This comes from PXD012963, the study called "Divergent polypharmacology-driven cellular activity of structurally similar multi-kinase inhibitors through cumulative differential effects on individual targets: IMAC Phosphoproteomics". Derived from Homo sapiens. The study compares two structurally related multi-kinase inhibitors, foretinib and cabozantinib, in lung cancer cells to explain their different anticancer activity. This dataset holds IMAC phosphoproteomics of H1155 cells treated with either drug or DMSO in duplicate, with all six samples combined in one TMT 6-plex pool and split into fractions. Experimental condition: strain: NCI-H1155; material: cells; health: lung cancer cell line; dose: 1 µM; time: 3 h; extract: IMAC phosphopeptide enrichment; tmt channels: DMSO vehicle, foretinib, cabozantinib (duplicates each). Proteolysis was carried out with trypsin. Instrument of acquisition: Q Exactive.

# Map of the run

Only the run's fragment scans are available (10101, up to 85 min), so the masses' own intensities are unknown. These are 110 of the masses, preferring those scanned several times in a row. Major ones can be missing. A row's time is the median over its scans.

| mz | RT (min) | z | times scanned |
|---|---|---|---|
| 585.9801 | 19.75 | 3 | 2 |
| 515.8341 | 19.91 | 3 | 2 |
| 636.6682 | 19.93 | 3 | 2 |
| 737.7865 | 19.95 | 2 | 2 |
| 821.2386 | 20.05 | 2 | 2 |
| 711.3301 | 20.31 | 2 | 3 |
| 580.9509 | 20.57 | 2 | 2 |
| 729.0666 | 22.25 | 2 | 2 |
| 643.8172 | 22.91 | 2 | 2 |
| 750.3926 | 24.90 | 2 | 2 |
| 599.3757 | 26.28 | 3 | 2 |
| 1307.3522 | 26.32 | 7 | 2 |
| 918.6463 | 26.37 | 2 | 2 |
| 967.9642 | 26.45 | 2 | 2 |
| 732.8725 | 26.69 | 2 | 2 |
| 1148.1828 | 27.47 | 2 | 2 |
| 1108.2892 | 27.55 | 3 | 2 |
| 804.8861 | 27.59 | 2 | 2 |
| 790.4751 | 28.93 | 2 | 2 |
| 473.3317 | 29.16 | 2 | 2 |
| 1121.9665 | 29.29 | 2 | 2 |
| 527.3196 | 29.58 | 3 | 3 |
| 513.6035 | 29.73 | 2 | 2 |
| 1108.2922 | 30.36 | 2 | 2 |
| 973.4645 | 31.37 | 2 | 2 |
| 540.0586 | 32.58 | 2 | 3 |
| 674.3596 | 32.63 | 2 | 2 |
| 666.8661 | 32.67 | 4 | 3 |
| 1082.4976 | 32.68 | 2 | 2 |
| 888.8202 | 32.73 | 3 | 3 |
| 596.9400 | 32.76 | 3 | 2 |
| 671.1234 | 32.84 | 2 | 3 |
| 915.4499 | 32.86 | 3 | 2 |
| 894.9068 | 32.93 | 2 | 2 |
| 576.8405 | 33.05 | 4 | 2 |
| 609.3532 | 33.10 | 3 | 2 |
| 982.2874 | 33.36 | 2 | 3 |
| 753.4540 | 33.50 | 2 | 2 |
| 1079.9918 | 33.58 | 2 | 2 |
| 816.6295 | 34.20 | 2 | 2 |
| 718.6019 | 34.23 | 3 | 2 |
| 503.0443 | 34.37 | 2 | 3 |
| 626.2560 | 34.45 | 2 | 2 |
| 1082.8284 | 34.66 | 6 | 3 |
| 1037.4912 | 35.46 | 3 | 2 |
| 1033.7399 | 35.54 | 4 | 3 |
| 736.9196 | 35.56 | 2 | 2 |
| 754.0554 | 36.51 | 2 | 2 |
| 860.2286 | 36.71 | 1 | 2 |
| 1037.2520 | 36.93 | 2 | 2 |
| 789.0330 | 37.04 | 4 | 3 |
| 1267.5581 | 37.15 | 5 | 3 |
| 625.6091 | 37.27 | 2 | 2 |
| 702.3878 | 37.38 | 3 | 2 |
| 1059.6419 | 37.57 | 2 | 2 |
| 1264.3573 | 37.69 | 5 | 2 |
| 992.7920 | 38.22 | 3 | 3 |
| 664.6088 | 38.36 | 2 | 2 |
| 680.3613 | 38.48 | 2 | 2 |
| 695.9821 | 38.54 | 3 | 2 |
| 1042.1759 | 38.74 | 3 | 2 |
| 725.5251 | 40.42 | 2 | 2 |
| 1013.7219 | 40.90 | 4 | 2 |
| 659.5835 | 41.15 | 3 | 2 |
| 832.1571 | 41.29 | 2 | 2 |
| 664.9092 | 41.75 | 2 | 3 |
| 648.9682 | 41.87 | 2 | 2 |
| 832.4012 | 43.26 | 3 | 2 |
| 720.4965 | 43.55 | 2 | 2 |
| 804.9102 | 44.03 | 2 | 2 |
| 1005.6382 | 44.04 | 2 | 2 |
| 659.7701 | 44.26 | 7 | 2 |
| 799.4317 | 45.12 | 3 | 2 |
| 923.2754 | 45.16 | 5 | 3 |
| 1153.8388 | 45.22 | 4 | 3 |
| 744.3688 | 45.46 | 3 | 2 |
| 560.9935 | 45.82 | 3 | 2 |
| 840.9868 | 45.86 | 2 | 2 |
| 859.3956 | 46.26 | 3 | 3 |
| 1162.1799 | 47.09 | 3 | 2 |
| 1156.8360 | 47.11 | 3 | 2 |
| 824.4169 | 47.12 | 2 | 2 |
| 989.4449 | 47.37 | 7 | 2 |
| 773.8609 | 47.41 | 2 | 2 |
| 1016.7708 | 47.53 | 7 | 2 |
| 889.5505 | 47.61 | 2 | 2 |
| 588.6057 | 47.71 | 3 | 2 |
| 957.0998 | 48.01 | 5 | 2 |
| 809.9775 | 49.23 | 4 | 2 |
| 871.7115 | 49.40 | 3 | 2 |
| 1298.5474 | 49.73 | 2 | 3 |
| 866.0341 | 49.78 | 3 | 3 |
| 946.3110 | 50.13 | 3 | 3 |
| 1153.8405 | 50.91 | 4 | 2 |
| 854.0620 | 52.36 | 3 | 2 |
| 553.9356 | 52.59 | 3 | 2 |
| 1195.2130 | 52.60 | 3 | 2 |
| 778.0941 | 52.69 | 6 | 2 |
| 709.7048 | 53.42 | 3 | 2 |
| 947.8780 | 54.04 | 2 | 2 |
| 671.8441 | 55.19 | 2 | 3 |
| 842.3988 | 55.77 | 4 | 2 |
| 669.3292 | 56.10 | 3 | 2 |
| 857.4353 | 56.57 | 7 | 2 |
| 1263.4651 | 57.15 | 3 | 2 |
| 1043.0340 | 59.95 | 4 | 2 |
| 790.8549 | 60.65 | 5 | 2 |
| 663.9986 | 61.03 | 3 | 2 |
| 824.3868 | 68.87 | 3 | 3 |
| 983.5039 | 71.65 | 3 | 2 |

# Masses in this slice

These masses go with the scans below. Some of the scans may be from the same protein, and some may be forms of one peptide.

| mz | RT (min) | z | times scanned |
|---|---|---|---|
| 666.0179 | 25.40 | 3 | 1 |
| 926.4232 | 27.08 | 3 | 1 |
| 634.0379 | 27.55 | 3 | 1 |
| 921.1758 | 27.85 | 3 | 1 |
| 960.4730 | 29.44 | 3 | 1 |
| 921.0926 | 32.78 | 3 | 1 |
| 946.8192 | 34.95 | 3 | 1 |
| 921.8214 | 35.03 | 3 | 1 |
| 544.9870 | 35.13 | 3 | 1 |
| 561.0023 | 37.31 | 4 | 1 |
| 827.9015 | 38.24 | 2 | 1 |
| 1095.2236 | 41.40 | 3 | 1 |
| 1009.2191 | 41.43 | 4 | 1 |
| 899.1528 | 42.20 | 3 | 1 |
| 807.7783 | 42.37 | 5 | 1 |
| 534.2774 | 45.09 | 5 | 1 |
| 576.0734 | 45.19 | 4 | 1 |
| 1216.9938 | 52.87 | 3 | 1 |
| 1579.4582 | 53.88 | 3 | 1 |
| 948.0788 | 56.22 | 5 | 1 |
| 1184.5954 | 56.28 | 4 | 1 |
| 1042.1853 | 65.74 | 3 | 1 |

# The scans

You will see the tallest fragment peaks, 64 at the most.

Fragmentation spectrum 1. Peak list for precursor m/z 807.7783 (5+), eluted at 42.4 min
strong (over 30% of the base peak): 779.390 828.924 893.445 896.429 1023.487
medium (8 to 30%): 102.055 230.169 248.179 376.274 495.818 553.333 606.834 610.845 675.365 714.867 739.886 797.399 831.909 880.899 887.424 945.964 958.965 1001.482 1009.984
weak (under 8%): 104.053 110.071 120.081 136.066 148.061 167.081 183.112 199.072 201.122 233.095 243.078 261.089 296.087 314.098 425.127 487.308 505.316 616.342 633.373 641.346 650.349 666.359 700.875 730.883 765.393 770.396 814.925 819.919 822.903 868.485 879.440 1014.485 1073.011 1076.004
Top hit: [TMT6plex]-YEK[TMT6plex]FGESEEVEMEVES[Phospho]DEEDDK[TMT6plex]QEK[TMT6plex] at M+1
Est. probability: 0.99
Could also be: n/a
Source protein: Splicing factor 3A subunit 1 (SF3A1, Q15459)
Peak labels:
mz,ion
102.055,imm(E)
104.053,imm(M)
120.081,imm(F)
230.169,tag ion
233.095,int EM-CO
243.078,int EM-H2O
261.089,int EM
376.274,y1
487.308,y2-H2O
495.818,y4²⁺
505.316,y2
553.333,y5²⁺
606.834,b6²⁺
610.845,y6²⁺
616.342,y3-NH3
633.373,y3
641.346,b7-H2O²⁺
650.349,b7²⁺
666.359,y7-H2O²⁺
675.365,y7²⁺
714.867,b8²⁺
730.883,y8-H2O²⁺
739.886,y8²⁺
779.390,b9²⁺
797.399,y9²⁺
819.919,b10-H2O²⁺
828.924,b10²⁺
831.909,y10-H3PO4²⁺
880.899,y10²⁺
893.445,b11²⁺
896.429,y11-H3PO4²⁺
945.964,y12-H3PO4²⁺
958.965,b12²⁺
1014.485,b13-H2O²⁺
1023.487,b13²⁺
1073.011,b14²⁺
1076.004,y14-H3PO4²⁺

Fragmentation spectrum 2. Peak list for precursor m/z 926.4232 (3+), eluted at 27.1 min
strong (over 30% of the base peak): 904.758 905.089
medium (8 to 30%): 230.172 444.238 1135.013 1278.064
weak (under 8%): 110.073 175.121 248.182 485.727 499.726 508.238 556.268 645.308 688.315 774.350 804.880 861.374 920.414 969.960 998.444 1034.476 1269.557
Top hit: [TMT6plex]-ENGDESHLPERDSLSEEDWM[Oxidation]R at M+1
Est. probability: 0.90
Could also be: n/a
Source protein: Secretogranin-2 (SCG2, P13521)
Peak labels:
mz,ion
110.073,imm(H)
175.121,y1
230.172,tag ion
444.238,y3-CH4SO
499.726,b7²⁺
508.238,y3
556.268,b8²⁺
645.308,b4
774.350,b5
804.880,b12²⁺
904.758,prec-CH4SO³⁺
905.089,prec-CH4SO³⁺ iso1
920.414,prec-NH3³⁺
998.444,b7
1135.013,b18²⁺

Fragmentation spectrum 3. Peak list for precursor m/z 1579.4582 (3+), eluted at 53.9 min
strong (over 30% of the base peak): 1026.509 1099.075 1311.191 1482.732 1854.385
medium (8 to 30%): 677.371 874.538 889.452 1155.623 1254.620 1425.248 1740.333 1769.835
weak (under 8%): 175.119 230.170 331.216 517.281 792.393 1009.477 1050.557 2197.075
Top hit: [TMT6plex]-TGEK[TMT6plex]PNGSVEPERELDLPVDLDDISEADLDHPDLFQNR at M+3
Est. probability: 0.90
Could also be: n/a
Source protein: Secretogranin-2 (SCG2, P13521)
Peak labels:
mz,ion
175.119,y1
230.170,tag ion
331.216,b1
517.281,b3
677.371,y5
792.393,y6
874.538,b4
889.452,y7
1009.477,y8-NH3
1026.509,y8
1099.075,b16²⁺
1155.623,b17²⁺
1254.620,y10
1311.191,b20²⁺
1425.248,b22²⁺
1769.835,y15

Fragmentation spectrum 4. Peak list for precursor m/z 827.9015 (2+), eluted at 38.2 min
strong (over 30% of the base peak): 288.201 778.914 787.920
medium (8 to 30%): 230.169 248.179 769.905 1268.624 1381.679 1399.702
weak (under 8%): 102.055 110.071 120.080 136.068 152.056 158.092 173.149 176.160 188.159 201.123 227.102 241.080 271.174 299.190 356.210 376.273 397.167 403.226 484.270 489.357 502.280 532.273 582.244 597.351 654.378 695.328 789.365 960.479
Top hit: [TMT6plex]-S[Phospho]GQLGIQEEDLR at M+1
Est. probability: 0.99
Could also be: n/a
Source protein: Secretogranin-2 (SCG2, P13521)
Peak labels:
mz,ion
102.055,imm(E)
158.092,y1-NH3
230.169,tag ion
271.174,y2-NH3
288.201,y2
356.210,b2-H3PO4
397.167,b1
403.226,y3
484.270,b3-H3PO4
532.273,y4
582.244,b3
597.351,b4-H3PO4
654.378,b5-H3PO4
695.328,b4
789.365,y6
1268.624,b10-H3PO4

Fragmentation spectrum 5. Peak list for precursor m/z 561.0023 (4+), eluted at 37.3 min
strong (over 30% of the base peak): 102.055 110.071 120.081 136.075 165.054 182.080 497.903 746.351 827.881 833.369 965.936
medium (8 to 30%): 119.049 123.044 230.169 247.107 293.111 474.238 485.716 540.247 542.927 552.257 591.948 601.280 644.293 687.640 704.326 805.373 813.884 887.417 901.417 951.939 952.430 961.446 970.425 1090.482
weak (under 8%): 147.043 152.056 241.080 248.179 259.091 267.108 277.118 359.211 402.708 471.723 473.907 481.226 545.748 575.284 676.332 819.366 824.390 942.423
Top hit: [TMT6plex]-EDTEEHHLRDYFEEY
Est. probability: 0.99
Could also be: n/a
Source protein: Heterogeneous nuclear ribonucleoproteins A2/B1 (HNRNPA2B1, P22626)
Peak labels:
mz,ion
102.055,imm(E)
110.071,imm(H)
120.081,imm(F)
136.075,imm(Y)
182.080,y1
230.169,tag ion
241.080,int EE-H2O
259.091,int EE
267.108,int EH
277.118,int FE
293.111,y2-H2O
359.211,b1
474.238,b2
485.716,b6²⁺
497.903,b10³⁺
552.257,b11³⁺
575.284,b3
601.280,b12³⁺
644.293,b13³⁺
676.332,a4
704.326,b4
746.351,b10²⁺
805.373,a5
819.366,b11-NH3²⁺
827.881,b11²⁺
833.369,b5
901.417,b12²⁺
965.936,b13²⁺
970.425,b6

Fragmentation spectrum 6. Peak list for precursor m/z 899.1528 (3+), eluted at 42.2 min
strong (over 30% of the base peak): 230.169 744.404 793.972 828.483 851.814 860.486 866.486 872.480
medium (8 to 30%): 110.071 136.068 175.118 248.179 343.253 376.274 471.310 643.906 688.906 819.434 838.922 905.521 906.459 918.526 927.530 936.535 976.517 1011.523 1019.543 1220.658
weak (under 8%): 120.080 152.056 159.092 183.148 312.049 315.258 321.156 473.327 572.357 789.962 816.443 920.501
Top hit: [TMT6plex]-LQTGDPTS[Phospho]PIK[TMT6plex]LSPTSPVYR
Est. probability: 0.98
Could also be: n/a
Source protein: Microtubule-associated tumor suppressor candidate 2 (MTUS2, Q5JR59)
Peak labels:
mz,ion
175.118,y1
230.169,tag ion
315.258,a1
321.156,y2-NH3
343.253,b1
471.310,b2
572.357,b3
688.906,y10²⁺
744.404,b5
789.962,b11-H3PO4²⁺
793.972,y12²⁺
819.434,y7
828.483,y13-H3PO4²⁺
866.486,prec-H3PO4³⁺
906.459,y8
927.530,y15-H3PO4²⁺
976.517,y15²⁺
1011.523,b8-H3PO4
1019.543,y9

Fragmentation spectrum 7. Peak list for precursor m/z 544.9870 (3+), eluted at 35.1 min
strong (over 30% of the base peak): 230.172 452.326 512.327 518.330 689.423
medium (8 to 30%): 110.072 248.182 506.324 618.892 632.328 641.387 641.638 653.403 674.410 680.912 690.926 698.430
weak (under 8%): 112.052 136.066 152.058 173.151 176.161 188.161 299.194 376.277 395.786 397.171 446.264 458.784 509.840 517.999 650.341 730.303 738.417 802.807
Top hit: [TMT6plex]-S[Phospho]FADIGK[TMT6plex]K[TMT6plex]
Est. probability: 0.99
Could also be: n/a
Source protein: Sodium bicarbonate cotransporter 3 (SLC4A7, Q9Y6M7) (or a close relative)
Peak labels:
mz,ion
230.172,tag ion
376.277,y1
395.786,y3²⁺
397.171,b1
446.264,b2-H3PO4
452.326,y4²⁺
509.840,y5²⁺
512.327,prec-H3PO4³⁺
618.892,y7²⁺
632.328,b4-H3PO4
730.303,b4

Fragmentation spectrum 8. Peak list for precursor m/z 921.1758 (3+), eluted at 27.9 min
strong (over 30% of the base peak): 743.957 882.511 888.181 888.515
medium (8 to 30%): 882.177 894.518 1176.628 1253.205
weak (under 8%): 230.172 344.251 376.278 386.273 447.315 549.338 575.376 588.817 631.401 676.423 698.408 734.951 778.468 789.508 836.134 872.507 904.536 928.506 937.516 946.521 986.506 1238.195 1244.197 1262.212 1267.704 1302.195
Top hit: [TMT6plex]-RYPSSISSS[Phospho]PQK[TMT6plex]DLTQAK[TMT6plex] at M+1
Est. probability: 0.95
Could also be: n/a
Source protein: Ubiquitin-associated protein 2-like (UBAP2L, Q14157)
Peak labels:
mz,ion
230.172,tag ion
376.278,y1
386.273,b1
447.315,y2
549.338,b2
575.376,y3
588.817,b9-H3PO4²⁺
631.401,y7²⁺
676.423,y4
698.408,int PQK[TMT6plex]D
734.951,y9-H2O²⁺
743.957,y9²⁺
778.468,y10-H3PO4²⁺
789.508,y5
888.181,prec-H3PO4³⁺
888.515,prec-H3PO4³⁺ iso1
904.536,y6
937.516,b13-H3PO4²⁺
986.506,b13²⁺
1176.628,b9-H3PO4

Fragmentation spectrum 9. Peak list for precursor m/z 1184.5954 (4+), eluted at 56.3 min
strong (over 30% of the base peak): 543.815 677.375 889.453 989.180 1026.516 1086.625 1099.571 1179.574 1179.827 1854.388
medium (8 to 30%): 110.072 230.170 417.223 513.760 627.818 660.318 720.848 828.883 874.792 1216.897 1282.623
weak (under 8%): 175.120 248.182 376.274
Top hit: [TMT6plex]-TGEK[TMT6plex]PN[Deamidated]GSVEPERELDLPVDLDDISEADLDHPDLFQNR at M+1
Est. probability: 0.90
Could also be: n/a
Source protein: Secretogranin-2 (SCG2, P13521)
Peak labels:
mz,ion
110.072,imm(H)
175.120,y1
230.170,tag ion
417.223,y3
513.760,y8²⁺
543.815,b6²⁺
627.818,y10²⁺
677.375,y5
720.848,y12²⁺
828.883,y14²⁺
874.792,b20³⁺
889.453,y7
989.180,b23³⁺
1026.516,y8
1086.625,b6
1099.571,b16²⁺
1179.827,prec-H2O⁴⁺
1282.623,b31³⁺

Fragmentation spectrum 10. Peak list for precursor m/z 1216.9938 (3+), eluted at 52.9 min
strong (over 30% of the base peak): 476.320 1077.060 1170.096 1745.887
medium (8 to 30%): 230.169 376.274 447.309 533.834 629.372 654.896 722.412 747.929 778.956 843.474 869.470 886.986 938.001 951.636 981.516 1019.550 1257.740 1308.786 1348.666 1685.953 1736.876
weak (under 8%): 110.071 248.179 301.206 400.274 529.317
Top hit: [TMT6plex]-AVEEK[TMT6plex]IEWLESHQDADIEDFK[TMT6plex]AK[TMT6plex] at M+2
Est. probability: 0.99
Could also be: n/a
Source protein: Endoplasmic reticulum chaperone BiP (HSPA5, P11021)
Peak labels:
mz,ion
110.071,imm(H)
230.169,tag ion
301.206,b1
376.274,y1
400.274,b2
447.309,y2
476.320,y4²⁺
529.317,b3
533.834,y5²⁺
629.372,b7²⁺
654.896,y7²⁺
722.412,b8²⁺
747.929,y9²⁺
778.956,b9²⁺
843.474,b10²⁺
869.470,y11²⁺
886.986,b11²⁺
938.001,y12²⁺
951.636,y4
981.516,y13²⁺
1019.550,b13²⁺
1077.060,b14²⁺
1170.096,b16²⁺
1257.740,b7
1308.786,y7
1348.666,b19²⁺
1685.953,b10

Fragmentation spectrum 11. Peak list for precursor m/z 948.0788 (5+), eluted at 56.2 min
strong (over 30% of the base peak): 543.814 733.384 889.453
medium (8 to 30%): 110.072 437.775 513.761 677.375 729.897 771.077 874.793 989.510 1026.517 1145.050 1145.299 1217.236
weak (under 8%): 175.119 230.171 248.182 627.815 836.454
Top hit: [TMT6plex]-TGEK[TMT6plex]PN[Deamidated]GSVEPERELDLPVDLDDISEADLDHPDLFQNR at M+2
Est. probability: 0.85
Could also be: n/a
Source protein: Secretogranin-2 (SCG2, P13521)
Peak labels:
mz,ion
110.072,imm(H)
175.119,y1
230.171,tag ion
437.775,b4²⁺
513.761,y8²⁺
543.814,b6²⁺
627.815,y10²⁺
677.375,y5
729.897,b10²⁺
733.384,b16³⁺
771.077,b17³⁺
836.454,b19³⁺
874.793,b20³⁺
889.453,y7
1026.517,y8

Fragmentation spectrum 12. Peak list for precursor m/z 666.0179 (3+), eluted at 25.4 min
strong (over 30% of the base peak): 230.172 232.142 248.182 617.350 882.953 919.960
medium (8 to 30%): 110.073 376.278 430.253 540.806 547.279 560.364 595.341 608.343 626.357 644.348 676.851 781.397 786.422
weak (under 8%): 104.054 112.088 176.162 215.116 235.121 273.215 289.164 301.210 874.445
Top hit: [TMT6plex]-AEVDAAMAARPHSIDGR
Est. probability: 0.90
Could also be: n/a
Source protein: Heterogeneous nuclear ribonucleoproteins A2/B1 (HNRNPA2B1, P22626)
Peak labels:
mz,ion
104.054,imm(M)
110.073,imm(H)
112.088,imm(R-NH3)
215.116,y2-NH3
230.172,tag ion
232.142,y2
235.121,int PH
273.215,a1
301.210,b1
430.253,b2
547.279,y5
644.348,b4
676.851,y13²⁺
781.397,y7
786.422,b6
874.445,b15-NH3²⁺
882.953,b15²⁺

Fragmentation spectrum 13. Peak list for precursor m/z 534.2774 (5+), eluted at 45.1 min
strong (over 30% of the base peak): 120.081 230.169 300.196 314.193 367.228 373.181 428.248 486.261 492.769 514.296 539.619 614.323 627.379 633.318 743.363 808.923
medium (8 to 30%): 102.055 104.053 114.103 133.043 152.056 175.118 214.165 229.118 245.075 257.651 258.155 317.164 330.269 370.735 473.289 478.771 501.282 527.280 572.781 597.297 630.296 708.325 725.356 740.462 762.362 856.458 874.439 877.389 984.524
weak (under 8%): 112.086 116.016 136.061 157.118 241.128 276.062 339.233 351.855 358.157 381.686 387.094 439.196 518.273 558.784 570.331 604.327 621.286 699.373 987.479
Top hit: [TMT6plex]-HFILDEC[Carbamidomethyl]DK[TMT6plex]MLEQLDM[Oxidation]R
Est. probability: 0.90
Could also be: [TMT6plex]-HFILDEC[Carbamidomethyl]DK[TMT6plex]M[Oxidation]LEQLDMR (0.05)
Same sequence; the site is what is uncertain.
Source protein: Spliceosome RNA helicase DDX39B (DDX39B, Q13838)
Peak labels under the best match:
mz,ion
102.055,imm(E)
104.053,imm(M)
112.086,imm(R-NH3)
120.081,imm(F)
133.043,imm(C(cam))
175.118,y1
229.118,int LD
230.169,tag ion
245.075,int DE
257.651,b2²⁺
258.155,y2-CH4SO
276.062,int C[Carbamidomethyl]D
314.193,b3²⁺
339.233,a1
358.157,int LDE
367.228,b1
370.735,b4²⁺
373.181,y3-CH4SO
428.248,b5²⁺
473.289,int DK[TMT6plex]
486.261,y4-CH4SO
492.769,b6²⁺
514.296,b2
539.619,b9³⁺
572.781,b7²⁺
604.327,int DK[TMT6plex]M
614.323,y5-CH4SO
621.286,b8-H2O²⁺
627.379,b3
630.296,b8²⁺
633.318,int C[Carbamidomethyl]DK[TMT6plex]
740.462,b4
743.363,y6-CH4SO
762.362,int EC[Carbamidomethyl]DK[TMT6plex]
808.923,b9²⁺
874.439,b10²⁺
984.524,b6

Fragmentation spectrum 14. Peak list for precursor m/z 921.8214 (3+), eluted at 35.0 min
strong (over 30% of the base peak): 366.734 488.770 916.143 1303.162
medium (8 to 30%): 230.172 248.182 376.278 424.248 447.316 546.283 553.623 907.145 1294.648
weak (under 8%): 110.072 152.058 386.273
Top hit: [TMT6plex]-RTIQEVLEEQSEDEDREAK[TMT6plex] at M+1
Est. probability: 0.85
Could also be: n/a
Source protein: DNA ligase 1 (LIG1, P18858)
Peak labels:
mz,ion
230.172,tag ion
366.734,y4²⁺
376.278,y1
386.273,b1
424.248,y5²⁺
447.316,y2
488.770,y6²⁺
546.283,y7²⁺

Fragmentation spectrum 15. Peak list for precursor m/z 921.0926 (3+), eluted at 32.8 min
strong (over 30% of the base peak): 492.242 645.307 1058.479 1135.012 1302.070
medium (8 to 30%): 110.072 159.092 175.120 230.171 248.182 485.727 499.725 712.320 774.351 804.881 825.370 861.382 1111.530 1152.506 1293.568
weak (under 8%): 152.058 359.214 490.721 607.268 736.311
Top hit: [TMT6plex]-ENGDESHLPERDSLSEEDWMR at M+1
Est. probability: 0.99
Could also be: n/a
Source protein: Secretogranin-2 (SCG2, P13521)
Peak labels:
mz,ion
110.072,imm(H)
159.092,imm(W)
175.120,y1
230.171,tag ion
359.214,b1
490.721,b7-H2O²⁺
492.242,y3
499.725,b7²⁺
607.268,y4
645.307,b4
712.320,y11²⁺
736.311,y5
774.351,b5
804.881,b12²⁺
825.370,y13²⁺
861.382,b6
1058.479,y17²⁺
1111.530,b8
1135.012,b18²⁺
1152.506,y9
1293.568,b20²⁺

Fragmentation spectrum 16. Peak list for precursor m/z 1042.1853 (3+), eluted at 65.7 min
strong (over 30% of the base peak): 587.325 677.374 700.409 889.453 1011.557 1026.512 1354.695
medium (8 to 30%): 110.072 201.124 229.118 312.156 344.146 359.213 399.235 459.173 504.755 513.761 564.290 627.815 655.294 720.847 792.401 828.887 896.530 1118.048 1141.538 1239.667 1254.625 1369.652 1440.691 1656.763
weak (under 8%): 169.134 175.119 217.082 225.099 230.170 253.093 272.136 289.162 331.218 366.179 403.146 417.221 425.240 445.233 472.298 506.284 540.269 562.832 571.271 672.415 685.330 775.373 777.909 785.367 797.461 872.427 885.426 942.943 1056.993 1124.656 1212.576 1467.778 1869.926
Top hit: [TMT6plex]-ELDLPVDLDDISEADLDHPDLFQNR at M+1
Est. probability: 0.99
Could also be: n/a
Source protein: Secretogranin-2 (SCG2, P13521)
Peak labels:
mz,ion
110.072,imm(H)
175.119,y1
201.124,int IS
217.082,int SE
225.099,int DH-CO
229.118,int LD
230.170,tag ion
253.093,int DH
272.136,y2-NH3
289.162,y2
312.156,int PVD
331.218,a1
344.146,int DLD
359.213,b1
366.179,int LDH
403.146,int SEAD
417.221,y3
425.240,int DLPV
445.233,y7²⁺
459.173,int DLDD
472.298,b2
504.755,y8-H2O²⁺
513.761,y8²⁺
540.269,int PVDLD
564.290,y4
571.271,y9²⁺
587.325,b3
627.815,y10²⁺
655.294,int PVDLDD
672.415,a4
677.374,y5
685.330,y11²⁺
700.409,b4
720.847,y12²⁺
775.373,y6-NH3
785.367,y13²⁺
792.401,y6
797.461,b5
828.887,y14²⁺
872.427,y7-NH3
885.426,y15²⁺
889.453,y7
896.530,b6
942.943,y16²⁺
1011.557,b7
1026.512,y8
1056.993,y18²⁺
1118.048,b18²⁺
1141.538,y9
1212.576,y21²⁺
1239.667,b9
1254.625,y10
1354.695,b10
1369.652,y11
1440.691,y12
1467.778,b11
1656.763,y14
1869.926,b15

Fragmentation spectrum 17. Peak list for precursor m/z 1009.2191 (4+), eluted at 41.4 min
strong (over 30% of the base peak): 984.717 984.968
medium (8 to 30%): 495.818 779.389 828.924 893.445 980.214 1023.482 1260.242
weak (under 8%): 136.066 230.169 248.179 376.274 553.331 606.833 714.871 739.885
Top hit: [TMT6plex]-YEK[TMT6plex]FGESEEVEMEVES[Phospho]DEEDDK[TMT6plex]QEK[TMT6plex]
Est. probability: 0.90
Could also be: n/a
Source protein: Splicing factor 3A subunit 1 (SF3A1, Q15459)
Peak labels:
mz,ion
230.169,tag ion
376.274,y1
495.818,y4²⁺
553.331,y5²⁺
606.833,b6²⁺
714.871,b8²⁺
739.885,y8²⁺
779.389,b9²⁺
828.924,b10²⁺
893.445,b11²⁺
984.717,prec-H3PO4⁴⁺
984.968,prec-H3PO4⁴⁺ iso1
1023.482,b13²⁺

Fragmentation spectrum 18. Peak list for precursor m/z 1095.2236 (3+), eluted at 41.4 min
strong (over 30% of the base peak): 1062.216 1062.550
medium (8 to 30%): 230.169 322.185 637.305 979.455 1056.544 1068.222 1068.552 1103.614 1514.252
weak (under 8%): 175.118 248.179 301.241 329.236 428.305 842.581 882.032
Top hit: [TMT6plex]-VVGK[TMT6plex]PAQLGTQRS[Phospho]QEADVQDWEFR at M+1
Est. probability: 0.65
Could also be: [TMT6plex]-VVGK[TMT6plex]PAQLGT[Phospho]QRSQEADVQDWEFR at M+1 (0.20)
Same sequence; the site is what is uncertain.
Source protein: 182 kDa tankyrase-1-binding protein (TNKS1BP1, Q9C0C2)
Peak labels under the best match:
mz,ion
175.118,y1
230.169,tag ion
301.241,a1
322.185,y2
329.236,b1
428.305,b2
637.305,y4
842.581,b4
882.032,b13-H3PO4²⁺
979.455,y7
1103.614,b17-H3PO4²⁺

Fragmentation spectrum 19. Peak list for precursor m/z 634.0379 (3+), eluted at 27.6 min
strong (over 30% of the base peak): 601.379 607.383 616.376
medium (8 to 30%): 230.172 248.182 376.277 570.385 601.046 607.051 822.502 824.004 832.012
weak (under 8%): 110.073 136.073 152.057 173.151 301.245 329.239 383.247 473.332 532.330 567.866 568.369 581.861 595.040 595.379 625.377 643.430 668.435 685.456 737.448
Top hit: unassigned

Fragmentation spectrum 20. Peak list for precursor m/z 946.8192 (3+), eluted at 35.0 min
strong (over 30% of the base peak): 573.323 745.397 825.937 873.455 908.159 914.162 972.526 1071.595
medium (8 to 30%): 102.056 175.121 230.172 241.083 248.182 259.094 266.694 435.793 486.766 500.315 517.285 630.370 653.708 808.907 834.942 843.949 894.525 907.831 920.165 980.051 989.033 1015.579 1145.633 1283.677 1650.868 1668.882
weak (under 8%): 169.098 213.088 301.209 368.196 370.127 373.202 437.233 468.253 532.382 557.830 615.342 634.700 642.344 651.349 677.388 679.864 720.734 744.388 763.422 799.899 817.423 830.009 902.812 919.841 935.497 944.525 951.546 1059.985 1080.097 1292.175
Top hit: [TMT6plex]-ASEIDQVVPAAQSS[Phospho]PINC[Carbamidomethyl]EK[TMT6plex]R at M+1
Est. probability: 0.90
Could also be: [TMT6plex]-ASEIDQVVPAAQS[Phospho]SPINC[Carbamidomethyl]EK[TMT6plex]R at M+1 (0.10)
Same sequence; the site is what is uncertain.
Source protein: Ubiquitin carboxyl-terminal hydrolase 1 (USP1, O94782)
Peak labels under the best match:
mz,ion
102.056,imm(E)
175.121,y1
230.172,tag ion
266.694,y2²⁺
301.209,b1
368.196,int PAAQ
468.253,y5²⁺
517.285,b3
532.382,y2
573.323,y7²⁺
630.370,b4
651.349,y9-H3PO4²⁺
745.397,b5
834.942,y13-H3PO4²⁺
873.455,b6
935.497,y5
944.525,a7
972.526,b7
1071.595,b8
1145.633,y7
1668.882,y13-H3PO4

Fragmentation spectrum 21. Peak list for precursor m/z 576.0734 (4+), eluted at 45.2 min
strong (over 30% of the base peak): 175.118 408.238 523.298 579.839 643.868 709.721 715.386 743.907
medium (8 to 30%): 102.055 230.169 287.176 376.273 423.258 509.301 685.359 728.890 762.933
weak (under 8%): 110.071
Top hit: [TMT6plex]-K[TMT6plex]EEAEIQAELERLER
Est. probability: 0.99
Could also be: n/a
Source protein: Serine/threonine-protein kinase tousled-like 2 (TLK2, Q86UE8) (or a close relative)
Peak labels:
mz,ion
102.055,imm(E)
175.118,y1
230.169,tag ion
287.176,y4²⁺
408.238,y6²⁺
423.258,b3²⁺
523.298,b5²⁺
579.839,b6²⁺
643.868,b7²⁺
685.359,y5-NH3
709.721,b14³⁺
728.890,y12²⁺
743.907,b9²⁺

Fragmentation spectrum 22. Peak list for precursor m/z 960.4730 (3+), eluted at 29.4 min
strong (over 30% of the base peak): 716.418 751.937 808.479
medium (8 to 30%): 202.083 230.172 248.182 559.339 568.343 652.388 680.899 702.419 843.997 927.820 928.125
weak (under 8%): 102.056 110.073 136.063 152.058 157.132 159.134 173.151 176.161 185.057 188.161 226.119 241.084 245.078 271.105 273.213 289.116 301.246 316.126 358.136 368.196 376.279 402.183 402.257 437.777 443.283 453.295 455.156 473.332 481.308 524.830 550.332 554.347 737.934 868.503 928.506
Top hit: [TMT6plex]-K[TMT6plex]SVSTSSPAGAAIASTSGASNNSSS[Phospho]N at M+1
Est. probability: 0.40
Could also be: [TMT6plex]-K[TMT6plex]SVSTSSPAGAAIASTSGASNNSS[Phospho]SN at M+1 (0.15); [TMT6plex]-K[TMT6plex]SVSTSSPAGAAIASTSGAS[Phospho]NNSSSN at M+1 (0.10); [TMT6plex]-K[TMT6plex]SVSTSSPAGAAIASTSGASNNS[Phospho]SSN at M+1 (0.05)
Same sequence; the site is what is uncertain.
Source protein: Serine/threonine-protein kinase tousled-like 2 (TLK2, Q86UE8), if the peptide is right
Peak labels under the best match:
mz,ion
202.083,y2-H3PO4
226.119,int PAG
230.172,tag ion
289.116,y3-H3PO4
316.126,int SNN
368.196,int PAGAA
481.308,b5²⁺
524.830,b6²⁺
559.339,b7-H2O²⁺
568.343,b7²⁺
652.388,b9²⁺
680.899,b10²⁺
716.418,b11²⁺
751.937,b12²⁺
808.479,b13²⁺
843.997,b14²⁺

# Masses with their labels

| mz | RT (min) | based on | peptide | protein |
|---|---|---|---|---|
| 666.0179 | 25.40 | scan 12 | [TMT6plex]-AEVDAAMAARPHSIDGR | HNRNPA2B1 |
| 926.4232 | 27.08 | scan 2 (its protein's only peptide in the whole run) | [TMT6plex]-ENGDESHLPERDSLSEEDWM[Oxidation]R at M+1 | SCG2 (rests on one peptide) |
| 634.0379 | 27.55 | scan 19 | unknown | - |
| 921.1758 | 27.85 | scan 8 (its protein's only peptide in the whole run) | [TMT6plex]-RYPSSISSS[Phospho]PQK[TMT6plex]DLTQAK[TMT6plex] at M+1 | UBAP2L (rests on one peptide) |
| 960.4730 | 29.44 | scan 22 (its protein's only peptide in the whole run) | [TMT6plex]-K[TMT6plex]SVSTSSPAGAAIASTSGASNNSSS[Phospho]N at M+1 (only a guess) | TLK2, if the peptide is right (rests on one peptide) |
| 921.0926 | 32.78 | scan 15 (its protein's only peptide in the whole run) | [TMT6plex]-ENGDESHLPERDSLSEEDWMR at M+1 | SCG2 (rests on one peptide) |
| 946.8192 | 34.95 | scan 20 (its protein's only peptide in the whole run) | [TMT6plex]-ASEIDQVVPAAQSS[Phospho]PINC[Carbamidomethyl]EK[TMT6plex]R at M+1 (site uncertain) | USP1 (rests on one peptide) |
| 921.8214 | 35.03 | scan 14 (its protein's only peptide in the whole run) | [TMT6plex]-RTIQEVLEEQSEDEDREAK[TMT6plex] at M+1 | LIG1 (rests on one peptide) |
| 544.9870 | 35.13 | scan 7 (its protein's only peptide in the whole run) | [TMT6plex]-S[Phospho]FADIGK[TMT6plex]K[TMT6plex] | SLC4A7 (or a close relative) (rests on one peptide) |
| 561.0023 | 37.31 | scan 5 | [TMT6plex]-EDTEEHHLRDYFEEY | HNRNPA2B1 |
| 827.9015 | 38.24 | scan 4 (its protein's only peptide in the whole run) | [TMT6plex]-S[Phospho]GQLGIQEEDLR at M+1 | SCG2 (rests on one peptide) |
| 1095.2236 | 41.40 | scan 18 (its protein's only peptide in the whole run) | [TMT6plex]-VVGK[TMT6plex]PAQLGTQRS[Phospho]QEADVQDWEFR at M+1 (site uncertain) | TNKS1BP1 (rests on one peptide) |
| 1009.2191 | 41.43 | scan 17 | [TMT6plex]-YEK[TMT6plex]FGESEEVEMEVES[Phospho]DEEDDK[TMT6plex]QEK[TMT6plex] | SF3A1 |
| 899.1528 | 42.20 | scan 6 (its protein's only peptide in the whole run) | [TMT6plex]-LQTGDPTS[Phospho]PIK[TMT6plex]LSPTSPVYR | MTUS2 (rests on one peptide) |
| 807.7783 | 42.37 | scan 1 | [TMT6plex]-YEK[TMT6plex]FGESEEVEMEVES[Phospho]DEEDDK[TMT6plex]QEK[TMT6plex] at M+1 | SF3A1 |
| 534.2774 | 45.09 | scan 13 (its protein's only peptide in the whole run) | [TMT6plex]-HFILDEC[Carbamidomethyl]DK[TMT6plex]MLEQLDM[Oxidation]R (site uncertain) | DDX39B (rests on one peptide) |
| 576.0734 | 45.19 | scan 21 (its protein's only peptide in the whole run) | [TMT6plex]-K[TMT6plex]EEAEIQAELERLER | TLK2 (or a close relative) (rests on one peptide) |
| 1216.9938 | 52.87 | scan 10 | [TMT6plex]-AVEEK[TMT6plex]IEWLESHQDADIEDFK[TMT6plex]AK[TMT6plex] at M+2 | HSPA5 |
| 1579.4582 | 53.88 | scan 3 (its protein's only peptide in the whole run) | [TMT6plex]-TGEK[TMT6plex]PNGSVEPERELDLPVDLDDISEADLDHPDLFQNR at M+3 | SCG2 (rests on one peptide) |
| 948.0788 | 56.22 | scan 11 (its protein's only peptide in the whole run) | [TMT6plex]-TGEK[TMT6plex]PN[Deamidated]GSVEPERELDLPVDLDDISEADLDHPDLFQNR at M+2 | SCG2 (rests on one peptide) |
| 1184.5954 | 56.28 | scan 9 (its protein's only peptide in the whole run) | [TMT6plex]-TGEK[TMT6plex]PN[Deamidated]GSVEPERELDLPVDLDDISEADLDHPDLFQNR at M+1 | SCG2 (rests on one peptide) |
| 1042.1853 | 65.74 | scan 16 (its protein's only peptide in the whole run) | [TMT6plex]-ELDLPVDLDDISEADLDHPDLFQNR at M+1 | SCG2 (rests on one peptide) |

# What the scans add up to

- Scans 2, 3, 4, 9, 11, 15 and 16: 4 peptides of Secretogranin-2 (SCG2, P13521). These scans cover residues 92-112, 285-296 and 371-408 of its 617 residues.
- Scans 5 and 12: 2 peptides of Heterogeneous nuclear ribonucleoproteins A2/B1 (HNRNPA2B1, P22626). These scans cover residues 73-89 and 121-135 of its 353 residues.